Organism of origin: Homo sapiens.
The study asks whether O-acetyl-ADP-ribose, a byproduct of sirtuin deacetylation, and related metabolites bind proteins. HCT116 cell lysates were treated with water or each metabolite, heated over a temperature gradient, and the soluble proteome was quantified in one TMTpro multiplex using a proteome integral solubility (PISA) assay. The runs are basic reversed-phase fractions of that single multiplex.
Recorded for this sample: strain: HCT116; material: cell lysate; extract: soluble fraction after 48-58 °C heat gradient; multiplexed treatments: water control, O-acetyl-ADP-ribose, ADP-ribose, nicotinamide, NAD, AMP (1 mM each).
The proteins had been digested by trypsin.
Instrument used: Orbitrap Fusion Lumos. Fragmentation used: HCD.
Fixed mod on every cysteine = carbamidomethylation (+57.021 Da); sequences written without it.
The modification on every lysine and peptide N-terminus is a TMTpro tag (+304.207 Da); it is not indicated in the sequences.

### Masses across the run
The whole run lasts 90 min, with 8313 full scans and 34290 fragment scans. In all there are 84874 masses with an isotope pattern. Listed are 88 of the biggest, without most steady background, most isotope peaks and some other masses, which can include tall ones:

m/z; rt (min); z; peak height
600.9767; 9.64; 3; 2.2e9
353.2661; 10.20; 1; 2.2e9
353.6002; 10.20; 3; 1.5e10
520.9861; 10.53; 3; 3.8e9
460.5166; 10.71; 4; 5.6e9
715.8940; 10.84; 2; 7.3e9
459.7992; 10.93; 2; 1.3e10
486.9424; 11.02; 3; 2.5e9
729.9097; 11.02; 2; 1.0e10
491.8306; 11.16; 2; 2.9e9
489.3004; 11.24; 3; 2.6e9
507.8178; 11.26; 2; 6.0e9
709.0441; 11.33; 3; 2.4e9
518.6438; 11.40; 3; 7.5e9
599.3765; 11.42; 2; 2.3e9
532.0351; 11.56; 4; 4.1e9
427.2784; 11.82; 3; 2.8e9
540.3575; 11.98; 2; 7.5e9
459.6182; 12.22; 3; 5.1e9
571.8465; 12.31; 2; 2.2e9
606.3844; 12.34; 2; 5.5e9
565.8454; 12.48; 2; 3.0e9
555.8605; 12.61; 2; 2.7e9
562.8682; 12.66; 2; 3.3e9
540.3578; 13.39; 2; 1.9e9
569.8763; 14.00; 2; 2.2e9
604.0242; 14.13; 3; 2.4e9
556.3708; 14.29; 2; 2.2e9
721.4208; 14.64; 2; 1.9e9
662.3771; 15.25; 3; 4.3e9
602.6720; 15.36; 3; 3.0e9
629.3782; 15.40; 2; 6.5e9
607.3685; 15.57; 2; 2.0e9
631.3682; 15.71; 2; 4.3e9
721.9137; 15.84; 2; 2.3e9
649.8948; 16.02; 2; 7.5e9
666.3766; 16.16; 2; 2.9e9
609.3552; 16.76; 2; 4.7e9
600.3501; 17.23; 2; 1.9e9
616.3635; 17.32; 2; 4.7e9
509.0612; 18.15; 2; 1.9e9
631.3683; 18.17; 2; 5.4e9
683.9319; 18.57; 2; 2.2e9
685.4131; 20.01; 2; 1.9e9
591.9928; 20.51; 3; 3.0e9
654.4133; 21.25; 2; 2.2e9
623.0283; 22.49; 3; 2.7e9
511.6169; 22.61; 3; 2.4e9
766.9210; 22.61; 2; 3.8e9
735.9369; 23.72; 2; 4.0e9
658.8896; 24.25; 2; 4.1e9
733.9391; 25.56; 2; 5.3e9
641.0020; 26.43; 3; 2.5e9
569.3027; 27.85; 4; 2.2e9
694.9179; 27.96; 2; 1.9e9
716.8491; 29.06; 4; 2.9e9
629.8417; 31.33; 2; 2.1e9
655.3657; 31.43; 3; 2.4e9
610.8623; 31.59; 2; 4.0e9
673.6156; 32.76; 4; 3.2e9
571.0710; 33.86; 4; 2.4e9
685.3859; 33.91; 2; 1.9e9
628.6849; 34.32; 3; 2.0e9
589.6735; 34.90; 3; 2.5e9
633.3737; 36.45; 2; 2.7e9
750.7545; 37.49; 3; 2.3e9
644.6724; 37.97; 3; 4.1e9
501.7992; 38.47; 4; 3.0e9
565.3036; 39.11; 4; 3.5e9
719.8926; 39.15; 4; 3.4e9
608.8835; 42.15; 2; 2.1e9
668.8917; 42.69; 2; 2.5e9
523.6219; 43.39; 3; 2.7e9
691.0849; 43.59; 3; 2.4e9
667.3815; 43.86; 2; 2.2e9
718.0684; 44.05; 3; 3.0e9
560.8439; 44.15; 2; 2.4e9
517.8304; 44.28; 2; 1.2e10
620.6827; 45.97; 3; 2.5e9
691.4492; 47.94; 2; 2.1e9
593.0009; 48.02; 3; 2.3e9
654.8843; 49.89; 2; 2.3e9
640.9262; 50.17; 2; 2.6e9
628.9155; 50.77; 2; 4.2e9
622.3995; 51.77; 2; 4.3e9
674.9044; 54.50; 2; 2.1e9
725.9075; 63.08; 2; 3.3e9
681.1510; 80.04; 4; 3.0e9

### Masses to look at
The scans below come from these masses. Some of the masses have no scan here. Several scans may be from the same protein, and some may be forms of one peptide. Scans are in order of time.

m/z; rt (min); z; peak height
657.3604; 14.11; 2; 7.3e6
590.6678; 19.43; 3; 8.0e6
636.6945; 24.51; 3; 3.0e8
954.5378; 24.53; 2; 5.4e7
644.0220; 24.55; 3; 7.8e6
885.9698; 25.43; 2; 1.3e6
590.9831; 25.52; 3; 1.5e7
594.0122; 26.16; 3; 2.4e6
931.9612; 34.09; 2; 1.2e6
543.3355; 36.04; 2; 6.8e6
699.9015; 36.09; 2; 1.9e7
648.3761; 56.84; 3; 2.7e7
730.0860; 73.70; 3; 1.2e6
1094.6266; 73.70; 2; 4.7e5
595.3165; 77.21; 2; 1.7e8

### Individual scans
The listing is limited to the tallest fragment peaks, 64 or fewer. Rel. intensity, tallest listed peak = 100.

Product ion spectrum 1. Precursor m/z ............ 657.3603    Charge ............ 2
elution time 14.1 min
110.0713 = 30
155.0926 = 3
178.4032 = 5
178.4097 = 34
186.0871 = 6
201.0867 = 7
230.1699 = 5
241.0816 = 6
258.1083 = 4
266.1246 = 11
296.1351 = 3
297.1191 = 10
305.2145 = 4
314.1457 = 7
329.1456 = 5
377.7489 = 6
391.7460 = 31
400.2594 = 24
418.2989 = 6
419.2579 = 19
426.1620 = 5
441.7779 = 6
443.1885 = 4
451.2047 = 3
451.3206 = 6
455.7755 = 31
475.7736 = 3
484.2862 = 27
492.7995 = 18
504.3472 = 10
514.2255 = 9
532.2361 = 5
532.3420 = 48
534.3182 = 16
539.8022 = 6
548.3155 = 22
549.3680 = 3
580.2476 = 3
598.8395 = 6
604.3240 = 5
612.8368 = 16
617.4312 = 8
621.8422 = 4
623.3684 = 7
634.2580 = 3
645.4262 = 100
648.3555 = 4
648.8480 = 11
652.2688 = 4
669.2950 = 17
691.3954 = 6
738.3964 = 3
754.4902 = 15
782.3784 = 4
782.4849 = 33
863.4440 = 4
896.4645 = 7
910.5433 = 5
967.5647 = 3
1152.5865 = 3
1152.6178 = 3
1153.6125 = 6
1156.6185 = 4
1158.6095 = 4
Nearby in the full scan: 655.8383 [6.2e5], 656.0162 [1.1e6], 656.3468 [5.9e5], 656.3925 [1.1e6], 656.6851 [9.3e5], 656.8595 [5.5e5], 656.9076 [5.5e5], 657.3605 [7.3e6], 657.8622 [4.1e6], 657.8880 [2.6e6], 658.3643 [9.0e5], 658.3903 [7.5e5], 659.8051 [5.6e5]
Best match: NILHQGQEA (very high, 99%)
Fragment assignments: imm. H at 110.0713; QG internal at 186.0871; y2-H2O at 201.0867; QE internal at 258.1083; HQ internal at 266.1246; tag ion at 305.2145; QGQ internal at 314.1457; y3-H2O at 329.1456; b4(2+) at 391.7460; b1 at 419.2579; QGQE internal at 443.1885; HQGQ internal at 451.2047; b5(2+) at 455.7755; b6-NH3(2+) at 475.7736; b6(2+) at 484.2862; a2 at 504.3472; y5-H2O at 514.2255; y5 at 532.2361; b2 at 532.3420; b7-NH3(2+) at 539.8022; b7(2+) at 548.3155; b8-NH3(2+) at 604.3240; b8(2+) at 612.8368; a3 at 617.4312; b3 at 645.4262; parent-H2O(2+) at 648.3555; parent-NH3(2+) at 648.8480; y6-NH3 at 652.2688; y6 at 669.2950; a4 at 754.4902; y7 at 782.3784; b4 at 782.4849; b5 at 910.5433; b6 at 967.5647

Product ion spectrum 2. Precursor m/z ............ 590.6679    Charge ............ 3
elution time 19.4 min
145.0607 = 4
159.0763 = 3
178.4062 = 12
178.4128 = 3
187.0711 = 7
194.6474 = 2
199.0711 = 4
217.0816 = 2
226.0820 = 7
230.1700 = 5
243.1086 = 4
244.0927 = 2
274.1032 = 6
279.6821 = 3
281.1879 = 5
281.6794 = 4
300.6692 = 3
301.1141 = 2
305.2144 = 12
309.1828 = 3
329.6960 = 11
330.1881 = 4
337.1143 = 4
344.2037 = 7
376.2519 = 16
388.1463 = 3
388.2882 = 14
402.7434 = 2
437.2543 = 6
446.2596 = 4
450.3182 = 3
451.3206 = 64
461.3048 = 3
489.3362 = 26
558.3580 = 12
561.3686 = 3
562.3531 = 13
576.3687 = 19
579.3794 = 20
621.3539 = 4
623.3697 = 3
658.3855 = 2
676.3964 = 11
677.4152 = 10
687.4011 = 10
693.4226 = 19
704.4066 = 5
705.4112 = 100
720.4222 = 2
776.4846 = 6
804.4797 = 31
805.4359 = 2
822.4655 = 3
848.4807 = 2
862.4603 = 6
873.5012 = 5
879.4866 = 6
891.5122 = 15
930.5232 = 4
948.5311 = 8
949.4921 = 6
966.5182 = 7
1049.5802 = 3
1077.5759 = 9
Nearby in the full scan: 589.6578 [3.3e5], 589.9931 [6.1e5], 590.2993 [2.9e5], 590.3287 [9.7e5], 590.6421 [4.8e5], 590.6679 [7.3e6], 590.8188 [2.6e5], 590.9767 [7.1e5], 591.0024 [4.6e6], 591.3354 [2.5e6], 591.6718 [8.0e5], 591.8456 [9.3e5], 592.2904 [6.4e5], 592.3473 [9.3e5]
Best match: ALSEVSGENQK (very high, 99%)
Fragment assignments: SG internal at 145.0607; GE-CO internal at 159.0763; GE internal at 187.0711; SE-H2O internal at 199.0711; SE internal at 217.0816; EN-H2O internal at 226.0820; NQ internal at 243.1086; EN internal at 244.0927; SGE internal at 274.1032; y2-NH3(2+) at 281.6794; GEN internal at 301.1141; tag ion at 305.2144; b1 at 376.2519; SGEN internal at 388.1463; y1 at 451.3206; b2 at 489.3362; b3-H2O at 558.3580; y2-H2O at 561.3686; y2-NH3 at 562.3531; b3 at 576.3687; y2 at 579.3794; y3-NH3 at 676.3964; a4 at 677.4152; b4-H2O at 687.4011; y3 at 693.4226; b4 at 705.4112; a5 at 776.4846; b5 at 804.4797; y4-NH3 at 805.4359; y4 at 822.4655; y5-NH3 at 862.4603; b6-H2O at 873.5012; y5 at 879.4866; b6 at 891.5122; b7-H2O at 930.5232; b7 at 948.5311; y6-NH3 at 949.4921; y6 at 966.5182; a8 at 1049.5802; b8 at 1077.5759

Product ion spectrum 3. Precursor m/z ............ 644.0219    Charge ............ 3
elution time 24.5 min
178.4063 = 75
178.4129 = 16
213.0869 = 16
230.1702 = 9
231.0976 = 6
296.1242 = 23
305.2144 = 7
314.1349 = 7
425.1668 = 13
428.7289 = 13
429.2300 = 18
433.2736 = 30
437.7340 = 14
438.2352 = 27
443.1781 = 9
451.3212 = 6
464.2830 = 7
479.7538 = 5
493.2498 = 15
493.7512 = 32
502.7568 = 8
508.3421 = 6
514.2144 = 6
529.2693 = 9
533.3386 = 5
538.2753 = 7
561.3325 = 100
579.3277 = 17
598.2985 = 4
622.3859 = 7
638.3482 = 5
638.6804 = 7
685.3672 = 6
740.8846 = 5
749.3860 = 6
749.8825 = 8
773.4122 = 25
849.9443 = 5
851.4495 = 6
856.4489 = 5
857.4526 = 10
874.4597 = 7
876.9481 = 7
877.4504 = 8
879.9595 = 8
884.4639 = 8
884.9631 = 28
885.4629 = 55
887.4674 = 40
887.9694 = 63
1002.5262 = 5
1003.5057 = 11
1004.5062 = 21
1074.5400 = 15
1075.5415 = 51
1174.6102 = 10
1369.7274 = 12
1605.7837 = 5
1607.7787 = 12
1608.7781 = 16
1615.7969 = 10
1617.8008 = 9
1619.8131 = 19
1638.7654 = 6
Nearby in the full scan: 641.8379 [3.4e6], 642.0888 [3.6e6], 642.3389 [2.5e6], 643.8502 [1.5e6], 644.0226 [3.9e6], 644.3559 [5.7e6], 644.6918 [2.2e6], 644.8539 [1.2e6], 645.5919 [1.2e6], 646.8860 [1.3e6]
Best match: unknown

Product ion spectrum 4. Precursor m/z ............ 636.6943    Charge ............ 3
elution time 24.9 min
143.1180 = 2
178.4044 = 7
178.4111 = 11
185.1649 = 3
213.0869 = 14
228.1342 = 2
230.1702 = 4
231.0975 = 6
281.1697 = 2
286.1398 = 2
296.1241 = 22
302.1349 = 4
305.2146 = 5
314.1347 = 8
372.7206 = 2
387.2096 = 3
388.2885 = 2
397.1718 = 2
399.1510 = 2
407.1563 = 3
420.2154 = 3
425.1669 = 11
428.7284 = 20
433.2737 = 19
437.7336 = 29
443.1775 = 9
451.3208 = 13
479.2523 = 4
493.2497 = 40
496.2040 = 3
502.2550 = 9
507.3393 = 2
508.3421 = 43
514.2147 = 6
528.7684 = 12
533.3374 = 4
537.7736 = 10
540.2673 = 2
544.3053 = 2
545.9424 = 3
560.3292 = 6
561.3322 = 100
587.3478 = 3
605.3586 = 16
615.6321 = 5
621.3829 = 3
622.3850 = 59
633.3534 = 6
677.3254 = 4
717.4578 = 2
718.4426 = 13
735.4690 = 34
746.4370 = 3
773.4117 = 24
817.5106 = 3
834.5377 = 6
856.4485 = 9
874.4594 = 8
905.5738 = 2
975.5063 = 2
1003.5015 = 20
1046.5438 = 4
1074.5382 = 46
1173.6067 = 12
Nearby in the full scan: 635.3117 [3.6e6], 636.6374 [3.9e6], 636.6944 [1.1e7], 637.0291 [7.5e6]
Best match: QQPDTEAVLNGK (very high, 99%)
Fragment assignments: PD internal at 213.0869; LN internal at 228.1342; TE internal at 231.0975; PDT-H2O internal at 296.1241; TEA internal at 302.1349; tag ion at 305.2146; PDT internal at 314.1347; b1 at 433.2737; PDTE internal at 443.1775; y1 at 451.3208; y2 at 508.3421; PDTEA internal at 514.2147; a2 at 533.3374; b2-NH3 at 544.3053; b2 at 561.3322; y3-NH3 at 605.3586; y3 at 622.3850; y4-H2O at 717.4578; y4-NH3 at 718.4426; y4 at 735.4690; b4 at 773.4117; y5-NH3 at 817.5106; y5 at 834.5377; b5-H2O at 856.4485; b5 at 874.4594; y6 at 905.5738; a6 at 975.5063; b6 at 1003.5015; a7 at 1046.5438; b7 at 1074.5382; b8 at 1173.6067

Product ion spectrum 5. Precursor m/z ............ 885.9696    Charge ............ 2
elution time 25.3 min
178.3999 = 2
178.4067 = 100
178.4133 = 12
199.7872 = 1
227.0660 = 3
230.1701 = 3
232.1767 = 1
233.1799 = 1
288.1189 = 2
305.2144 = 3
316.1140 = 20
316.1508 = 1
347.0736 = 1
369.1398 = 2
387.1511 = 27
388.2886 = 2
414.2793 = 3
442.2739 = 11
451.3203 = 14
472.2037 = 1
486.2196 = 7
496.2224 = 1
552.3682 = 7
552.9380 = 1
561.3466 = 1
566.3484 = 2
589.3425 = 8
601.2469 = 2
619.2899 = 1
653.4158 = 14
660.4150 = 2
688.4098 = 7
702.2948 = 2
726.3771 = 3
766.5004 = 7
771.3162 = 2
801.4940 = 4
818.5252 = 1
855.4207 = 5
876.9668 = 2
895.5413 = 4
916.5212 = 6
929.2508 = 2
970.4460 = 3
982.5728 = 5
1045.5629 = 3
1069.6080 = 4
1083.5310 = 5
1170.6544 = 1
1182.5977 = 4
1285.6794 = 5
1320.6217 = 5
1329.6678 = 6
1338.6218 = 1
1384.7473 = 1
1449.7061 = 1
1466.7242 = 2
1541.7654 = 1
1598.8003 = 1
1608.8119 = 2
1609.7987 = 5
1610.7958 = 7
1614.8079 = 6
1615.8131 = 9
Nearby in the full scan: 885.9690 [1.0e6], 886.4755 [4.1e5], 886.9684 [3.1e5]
Best match: HFVLDECDK (very high, 99%)
Fragment assignments: tag ion at 305.2144; a1 at 414.2793; b1 at 442.2739; y1 at 451.3203; a2 at 561.3466; y2 at 566.3484; b2 at 589.3425; a3 at 660.4150; b3 at 688.4098; y3 at 726.3771; b4 at 801.4940; y4 at 855.4207; parent-H2O(2+) at 876.9668; b5 at 916.5212; y5 at 970.4460; b6 at 1045.5629; y6 at 1083.5310; y7 at 1182.5977; b8 at 1320.6217; y8 at 1329.6678

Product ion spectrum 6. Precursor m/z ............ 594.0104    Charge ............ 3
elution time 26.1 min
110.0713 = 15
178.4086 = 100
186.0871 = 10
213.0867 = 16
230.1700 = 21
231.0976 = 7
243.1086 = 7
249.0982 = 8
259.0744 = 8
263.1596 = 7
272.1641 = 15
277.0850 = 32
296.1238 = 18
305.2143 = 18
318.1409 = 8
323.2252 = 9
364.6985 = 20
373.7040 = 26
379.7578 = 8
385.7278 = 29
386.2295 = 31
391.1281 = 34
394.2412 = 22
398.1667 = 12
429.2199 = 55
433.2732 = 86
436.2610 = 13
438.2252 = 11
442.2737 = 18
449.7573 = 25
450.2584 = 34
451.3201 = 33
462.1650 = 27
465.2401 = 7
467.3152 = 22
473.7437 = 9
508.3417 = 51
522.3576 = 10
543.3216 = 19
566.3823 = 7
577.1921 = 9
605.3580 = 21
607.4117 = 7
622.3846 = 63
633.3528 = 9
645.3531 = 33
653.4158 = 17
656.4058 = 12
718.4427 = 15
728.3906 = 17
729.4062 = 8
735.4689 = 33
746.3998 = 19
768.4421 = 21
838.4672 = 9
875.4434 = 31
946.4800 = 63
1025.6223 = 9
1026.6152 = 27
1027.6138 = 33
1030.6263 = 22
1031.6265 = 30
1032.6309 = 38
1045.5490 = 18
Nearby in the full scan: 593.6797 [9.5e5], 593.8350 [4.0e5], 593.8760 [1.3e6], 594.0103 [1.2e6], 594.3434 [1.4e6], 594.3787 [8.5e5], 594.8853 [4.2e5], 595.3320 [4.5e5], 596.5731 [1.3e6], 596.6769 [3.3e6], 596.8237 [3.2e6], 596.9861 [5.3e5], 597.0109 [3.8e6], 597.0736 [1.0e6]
Relative to scan 4, the neutral mass is about 128.05 Da lighter. The peaks in common include scan 4's b1, y1, y2, y3 and y4. Shifted by that mass: scan 4's b4 to 645.3531 (b3 here), b5 to 746.3998 (b4 here), b6 to 875.4434 (b5 here), b7 to 946.4800 (b6 here), b8 to 1045.5490 (b7 here).
Best match: QPDTEAVLNGK (very high, 99%)
Fragment assignments: tag ion at 305.2143; b1 at 433.2732; y1 at 451.3201; y2 at 508.3417; y3-NH3 at 605.3580; y3 at 622.3846; b3 at 645.3531; y4-NH3 at 718.4427; b4-H2O at 728.3906; y4 at 735.4689; b4 at 746.3998; b5 at 875.4434; b6 at 946.4800; b7 at 1045.5490

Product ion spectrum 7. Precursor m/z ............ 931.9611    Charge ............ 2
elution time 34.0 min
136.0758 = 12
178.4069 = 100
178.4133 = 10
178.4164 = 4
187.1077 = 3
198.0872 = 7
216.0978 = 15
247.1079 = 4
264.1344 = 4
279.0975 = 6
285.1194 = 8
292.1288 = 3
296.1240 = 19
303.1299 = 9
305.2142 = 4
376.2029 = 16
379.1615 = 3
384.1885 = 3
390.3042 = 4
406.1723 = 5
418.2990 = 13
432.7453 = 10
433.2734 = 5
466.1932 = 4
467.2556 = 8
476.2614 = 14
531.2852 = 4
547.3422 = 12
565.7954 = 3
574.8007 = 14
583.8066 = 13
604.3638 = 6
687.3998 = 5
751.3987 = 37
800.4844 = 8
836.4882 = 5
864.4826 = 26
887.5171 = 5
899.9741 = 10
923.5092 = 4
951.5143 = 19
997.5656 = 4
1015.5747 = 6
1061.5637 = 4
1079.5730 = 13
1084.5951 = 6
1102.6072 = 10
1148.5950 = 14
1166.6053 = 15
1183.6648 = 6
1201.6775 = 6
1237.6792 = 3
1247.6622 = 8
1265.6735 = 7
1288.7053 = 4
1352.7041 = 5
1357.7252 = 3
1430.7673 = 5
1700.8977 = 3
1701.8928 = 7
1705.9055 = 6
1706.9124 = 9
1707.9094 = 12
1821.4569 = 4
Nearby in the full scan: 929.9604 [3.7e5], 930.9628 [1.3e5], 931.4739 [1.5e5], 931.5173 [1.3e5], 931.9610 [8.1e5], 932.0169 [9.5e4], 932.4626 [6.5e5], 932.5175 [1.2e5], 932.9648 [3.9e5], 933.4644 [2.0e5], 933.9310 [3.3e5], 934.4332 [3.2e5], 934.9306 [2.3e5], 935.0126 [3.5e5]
Best match: LEGM(ox)LSQSVSSQYN (very high, 99%)
Fragment assignments: imm. Y at 136.0758; y2-NH3 at 279.0975; SQS-H2O internal at 285.1194; y2 at 296.1240; SQS internal at 303.1299; tag ion at 305.2142; SQY internal at 379.1615; a1 at 390.3042; y3-H2O at 406.1723; b1 at 418.2990; SSQY internal at 466.1932; b2 at 547.3422; b3 at 604.3638; b4-CH4SO at 687.3998; b4 at 751.3987; b5-CH4SO at 800.4844; a5 at 836.4882; b5 at 864.4826; b6-CH4SO at 887.5171; b6 at 951.5143; b7-CH4SO at 1015.5747; b7-H2O at 1061.5637; b7 at 1079.5730; b8-CH4SO at 1102.6072; b8-H2O at 1148.5950; b8 at 1166.6053; b9-CH4SO at 1201.6775; a9 at 1237.6792; b9-H2O at 1247.6622; b9 at 1265.6735; b10-CH4SO at 1288.7053; b10 at 1352.7041

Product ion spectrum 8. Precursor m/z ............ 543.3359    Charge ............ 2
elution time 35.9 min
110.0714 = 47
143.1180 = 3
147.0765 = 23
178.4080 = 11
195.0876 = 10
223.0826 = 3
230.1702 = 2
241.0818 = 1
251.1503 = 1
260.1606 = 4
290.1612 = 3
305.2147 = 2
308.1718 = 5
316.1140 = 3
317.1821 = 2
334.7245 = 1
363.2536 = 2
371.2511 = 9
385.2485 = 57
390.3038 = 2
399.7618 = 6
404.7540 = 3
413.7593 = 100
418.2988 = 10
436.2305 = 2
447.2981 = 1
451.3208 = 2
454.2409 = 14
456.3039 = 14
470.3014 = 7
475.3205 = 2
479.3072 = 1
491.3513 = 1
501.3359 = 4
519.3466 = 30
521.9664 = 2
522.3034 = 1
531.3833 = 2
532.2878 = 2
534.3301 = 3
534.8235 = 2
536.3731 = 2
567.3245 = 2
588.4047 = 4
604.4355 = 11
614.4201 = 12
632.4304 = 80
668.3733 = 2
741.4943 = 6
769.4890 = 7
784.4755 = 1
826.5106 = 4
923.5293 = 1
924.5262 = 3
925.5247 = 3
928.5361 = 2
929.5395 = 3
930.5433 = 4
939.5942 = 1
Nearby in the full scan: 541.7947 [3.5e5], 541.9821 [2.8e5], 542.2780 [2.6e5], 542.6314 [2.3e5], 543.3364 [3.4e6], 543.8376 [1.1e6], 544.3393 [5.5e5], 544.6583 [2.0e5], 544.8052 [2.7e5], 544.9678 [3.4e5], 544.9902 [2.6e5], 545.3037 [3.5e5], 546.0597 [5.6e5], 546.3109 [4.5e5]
Best match: LTLHGLQ (very high, 99%)
Fragment assignments: imm. H at 110.0714; y1 at 147.0765; HG internal at 195.0876; LH internal at 251.1503; y2 at 260.1606; tag ion at 305.2147; LHG internal at 308.1718; y3 at 317.1821; b4(2+) at 385.2485; a1 at 390.3038; b5-H2O(2+) at 404.7540; b5(2+) at 413.7593; b1 at 418.2988; y4-H2O at 436.2305; y4 at 454.2409; b6(2+) at 470.3014; a2 at 491.3513; b2-H2O at 501.3359; b2 at 519.3466; parent-H2O(2+) at 534.3301; parent-NH3(2+) at 534.8235; y5 at 567.3245; a3 at 604.4355; b3-H2O at 614.4201; b3 at 632.4304; y6 at 668.3733; a4 at 741.4943; b4 at 769.4890; b5 at 826.5106; b6 at 939.5942

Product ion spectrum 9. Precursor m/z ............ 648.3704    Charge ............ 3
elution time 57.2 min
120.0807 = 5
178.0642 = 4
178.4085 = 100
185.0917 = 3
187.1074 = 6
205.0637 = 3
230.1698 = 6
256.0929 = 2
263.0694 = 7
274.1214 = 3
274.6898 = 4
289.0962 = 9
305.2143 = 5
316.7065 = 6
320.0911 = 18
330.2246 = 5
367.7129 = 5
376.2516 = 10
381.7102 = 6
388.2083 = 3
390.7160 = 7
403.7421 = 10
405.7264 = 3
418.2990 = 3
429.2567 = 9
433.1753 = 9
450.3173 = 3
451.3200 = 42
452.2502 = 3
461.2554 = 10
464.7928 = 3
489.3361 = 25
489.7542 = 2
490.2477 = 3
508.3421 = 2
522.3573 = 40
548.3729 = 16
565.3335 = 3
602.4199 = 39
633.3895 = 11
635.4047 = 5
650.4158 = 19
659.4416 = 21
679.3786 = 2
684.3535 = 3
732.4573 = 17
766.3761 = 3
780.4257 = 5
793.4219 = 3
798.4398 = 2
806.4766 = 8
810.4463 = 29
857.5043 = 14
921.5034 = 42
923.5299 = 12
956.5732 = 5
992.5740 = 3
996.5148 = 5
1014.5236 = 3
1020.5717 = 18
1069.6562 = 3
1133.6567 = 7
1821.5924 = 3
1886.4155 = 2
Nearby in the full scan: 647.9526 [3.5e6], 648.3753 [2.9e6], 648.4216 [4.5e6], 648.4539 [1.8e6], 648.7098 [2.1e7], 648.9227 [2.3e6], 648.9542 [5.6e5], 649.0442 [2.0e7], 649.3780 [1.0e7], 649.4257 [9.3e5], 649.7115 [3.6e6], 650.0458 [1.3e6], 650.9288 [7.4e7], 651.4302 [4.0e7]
Best match: AILGM(ox)DVLCQAK (very high, 99%)
Fragment assignments: GM(ox) internal at 205.0637; M(ox)D internal at 263.0694; LC internal at 274.1214; CQ internal at 289.0962; tag ion at 305.2143; GM(ox)D internal at 320.0911; b1 at 376.2516; y4(2+) at 405.7264; LGM(ox)D internal at 433.1753; y1 at 451.3200; b2 at 489.3361; y2 at 522.3573; b3 at 602.4199; y3-NH3 at 633.3895; y3 at 650.4158; b4 at 659.4416; y4-NH3 at 793.4219; b5 at 806.4766; y4 at 810.4463; b6-CH4SO at 857.5043; b6 at 921.5034; y5 at 923.5299; b7-CH4SO at 956.5732; a7 at 992.5740; b7 at 1020.5717; b8-CH4SO at 1069.6562; b8 at 1133.6567

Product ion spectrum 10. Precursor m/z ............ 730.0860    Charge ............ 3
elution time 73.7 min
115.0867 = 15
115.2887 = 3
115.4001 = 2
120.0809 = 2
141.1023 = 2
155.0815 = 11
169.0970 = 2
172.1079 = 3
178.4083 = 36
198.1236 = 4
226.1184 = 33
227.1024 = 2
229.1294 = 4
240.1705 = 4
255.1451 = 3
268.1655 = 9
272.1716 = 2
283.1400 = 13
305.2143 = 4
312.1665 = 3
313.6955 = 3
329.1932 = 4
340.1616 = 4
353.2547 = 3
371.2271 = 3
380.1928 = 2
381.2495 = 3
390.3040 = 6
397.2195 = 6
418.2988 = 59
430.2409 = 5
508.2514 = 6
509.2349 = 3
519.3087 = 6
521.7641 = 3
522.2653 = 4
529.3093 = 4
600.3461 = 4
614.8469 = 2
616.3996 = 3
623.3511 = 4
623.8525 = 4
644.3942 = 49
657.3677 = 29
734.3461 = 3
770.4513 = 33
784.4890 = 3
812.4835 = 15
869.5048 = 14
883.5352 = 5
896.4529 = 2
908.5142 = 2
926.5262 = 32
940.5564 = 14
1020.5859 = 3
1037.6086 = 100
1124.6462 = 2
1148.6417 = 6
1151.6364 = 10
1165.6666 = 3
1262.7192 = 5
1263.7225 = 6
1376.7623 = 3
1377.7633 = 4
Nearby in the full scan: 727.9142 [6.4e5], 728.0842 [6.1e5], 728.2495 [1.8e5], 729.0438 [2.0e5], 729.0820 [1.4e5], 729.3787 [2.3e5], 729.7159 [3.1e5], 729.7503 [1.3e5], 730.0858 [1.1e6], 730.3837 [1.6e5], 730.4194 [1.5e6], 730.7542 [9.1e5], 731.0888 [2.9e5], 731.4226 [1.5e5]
Best match: LPEPAGGPQPGILGAVTGPR (very high, 99%)
Fragment assignments: PA-CO internal at 141.1023; GP internal at 155.0815; PA internal at 169.0970; PQ-CO internal at 198.1236; PQ internal at 226.1184; PE internal at 227.1024; y2-NH3 at 255.1451; PGI internal at 268.1655; y2 at 272.1716; GPQ internal at 283.1400; tag ion at 305.2143; y3-NH3 at 312.1665; y3 at 329.1932; GGPQ internal at 340.1616; GPQP internal at 380.1928; PGIL internal at 381.2495; a1 at 390.3040; b1 at 418.2988; y4 at 430.2409; PAGGPQ internal at 508.2514; PEPAGG internal at 509.2349; y11(2+) at 519.3087; y5 at 529.3093; y6 at 600.3461; a3 at 616.3996; y13-NH3(2+) at 623.3511; y13-NH3(2+)+i at 623.8525; b3 at 644.3942; y7 at 657.3677; y8 at 770.4513; a5 at 784.4890; b5 at 812.4835; b6 at 869.5048; y9 at 883.5352; b7-H2O at 908.5142; b7 at 926.5262; y10 at 940.5564; y11-NH3 at 1020.5859; y11 at 1037.6086; y12-NH3 at 1148.6417; b9 at 1151.6364; y12 at 1165.6666; y13 at 1262.7192; y13+i at 1263.7225; y15 at 1376.7623; y15+i at 1377.7633

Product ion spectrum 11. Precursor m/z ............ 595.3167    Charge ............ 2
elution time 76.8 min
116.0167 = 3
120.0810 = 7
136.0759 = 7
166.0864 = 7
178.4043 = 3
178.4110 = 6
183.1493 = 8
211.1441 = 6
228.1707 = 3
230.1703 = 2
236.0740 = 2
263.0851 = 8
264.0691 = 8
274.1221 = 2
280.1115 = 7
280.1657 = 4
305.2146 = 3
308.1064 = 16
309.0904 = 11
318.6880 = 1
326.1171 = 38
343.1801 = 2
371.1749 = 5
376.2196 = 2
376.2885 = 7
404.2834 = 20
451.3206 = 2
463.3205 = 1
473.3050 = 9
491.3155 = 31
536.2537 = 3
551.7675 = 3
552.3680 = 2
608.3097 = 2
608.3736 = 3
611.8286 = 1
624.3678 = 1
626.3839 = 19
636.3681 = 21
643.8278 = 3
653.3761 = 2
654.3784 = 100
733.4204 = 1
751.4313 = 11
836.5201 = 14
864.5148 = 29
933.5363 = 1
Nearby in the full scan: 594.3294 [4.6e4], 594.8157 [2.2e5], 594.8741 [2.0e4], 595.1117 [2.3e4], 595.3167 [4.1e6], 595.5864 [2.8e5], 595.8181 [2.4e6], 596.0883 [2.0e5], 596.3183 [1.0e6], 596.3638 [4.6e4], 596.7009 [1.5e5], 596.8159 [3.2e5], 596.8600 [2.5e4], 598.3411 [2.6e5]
Best match: VSYPLCF (very high, 99%)
Fragment assignments: imm. F at 120.0810; imm. Y at 136.0759; y1 at 166.0864; PL-CO internal at 183.1493; PL internal at 211.1441; LC internal at 274.1221; tag ion at 305.2146; y2-H2O at 308.1064; y2 at 326.1171; PLC internal at 371.1749; a1 at 376.2885; b1 at 404.2834; a2 at 463.3205; b2-H2O at 473.3050; b2 at 491.3155; y4 at 536.2537; a3 at 626.3839; b3-H2O at 636.3681; b3 at 654.3784; b4-H2O at 733.4204; b4 at 751.4313; a5 at 836.5201; b5 at 864.5148

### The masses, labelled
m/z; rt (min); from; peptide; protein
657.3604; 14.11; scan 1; NILHQGQEA; DCPS
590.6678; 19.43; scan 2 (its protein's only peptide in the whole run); ALSEVSGENQK; LRRC8E (rests on one peptide)
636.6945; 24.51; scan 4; QQPDTEAVLNGK; CLNS1A
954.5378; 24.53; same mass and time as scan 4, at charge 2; QQPDTEAVLNGK; CLNS1A
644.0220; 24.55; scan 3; no label; -
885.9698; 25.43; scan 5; HFVLDECDK; DDX39A
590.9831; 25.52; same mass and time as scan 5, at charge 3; HFVLDECDK; DDX39A
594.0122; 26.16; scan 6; QPDTEAVLNGK; CLNS1A
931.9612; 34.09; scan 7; LEGM(ox)LSQSVSSQYN; CLNS1A
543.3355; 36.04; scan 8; LTLHGLQ; DDX39A (or a close relative)
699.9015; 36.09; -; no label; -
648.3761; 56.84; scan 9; AILGM(ox)DVLCQAK; DDX39A (or a close relative)
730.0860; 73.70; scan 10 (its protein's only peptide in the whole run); LPEPAGGPQPGILGAVTGPR; FOXO4 (rests on one peptide)
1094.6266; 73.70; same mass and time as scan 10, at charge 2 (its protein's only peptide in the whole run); LPEPAGGPQPGILGAVTGPR; FOXO4 (rests on one peptide)
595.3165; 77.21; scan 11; VSYPLCF; GMFB (or a close relative)

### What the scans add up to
- Scans 4, 6 and 7: 3 peptides of Methylosome subunit pICln (CLNS1A, P54105). These scans cover residues 19-30 and 188-201 of its 237 residues.
- Scans 5, 8 and 9: 3 peptides of ATP-dependent RNA helicase DDX39A (DDX39A, O00148). These scans cover residues 78-89, 191-199 and 256-262 of its 427 residues. 2 of the peptides could also come from a close relative.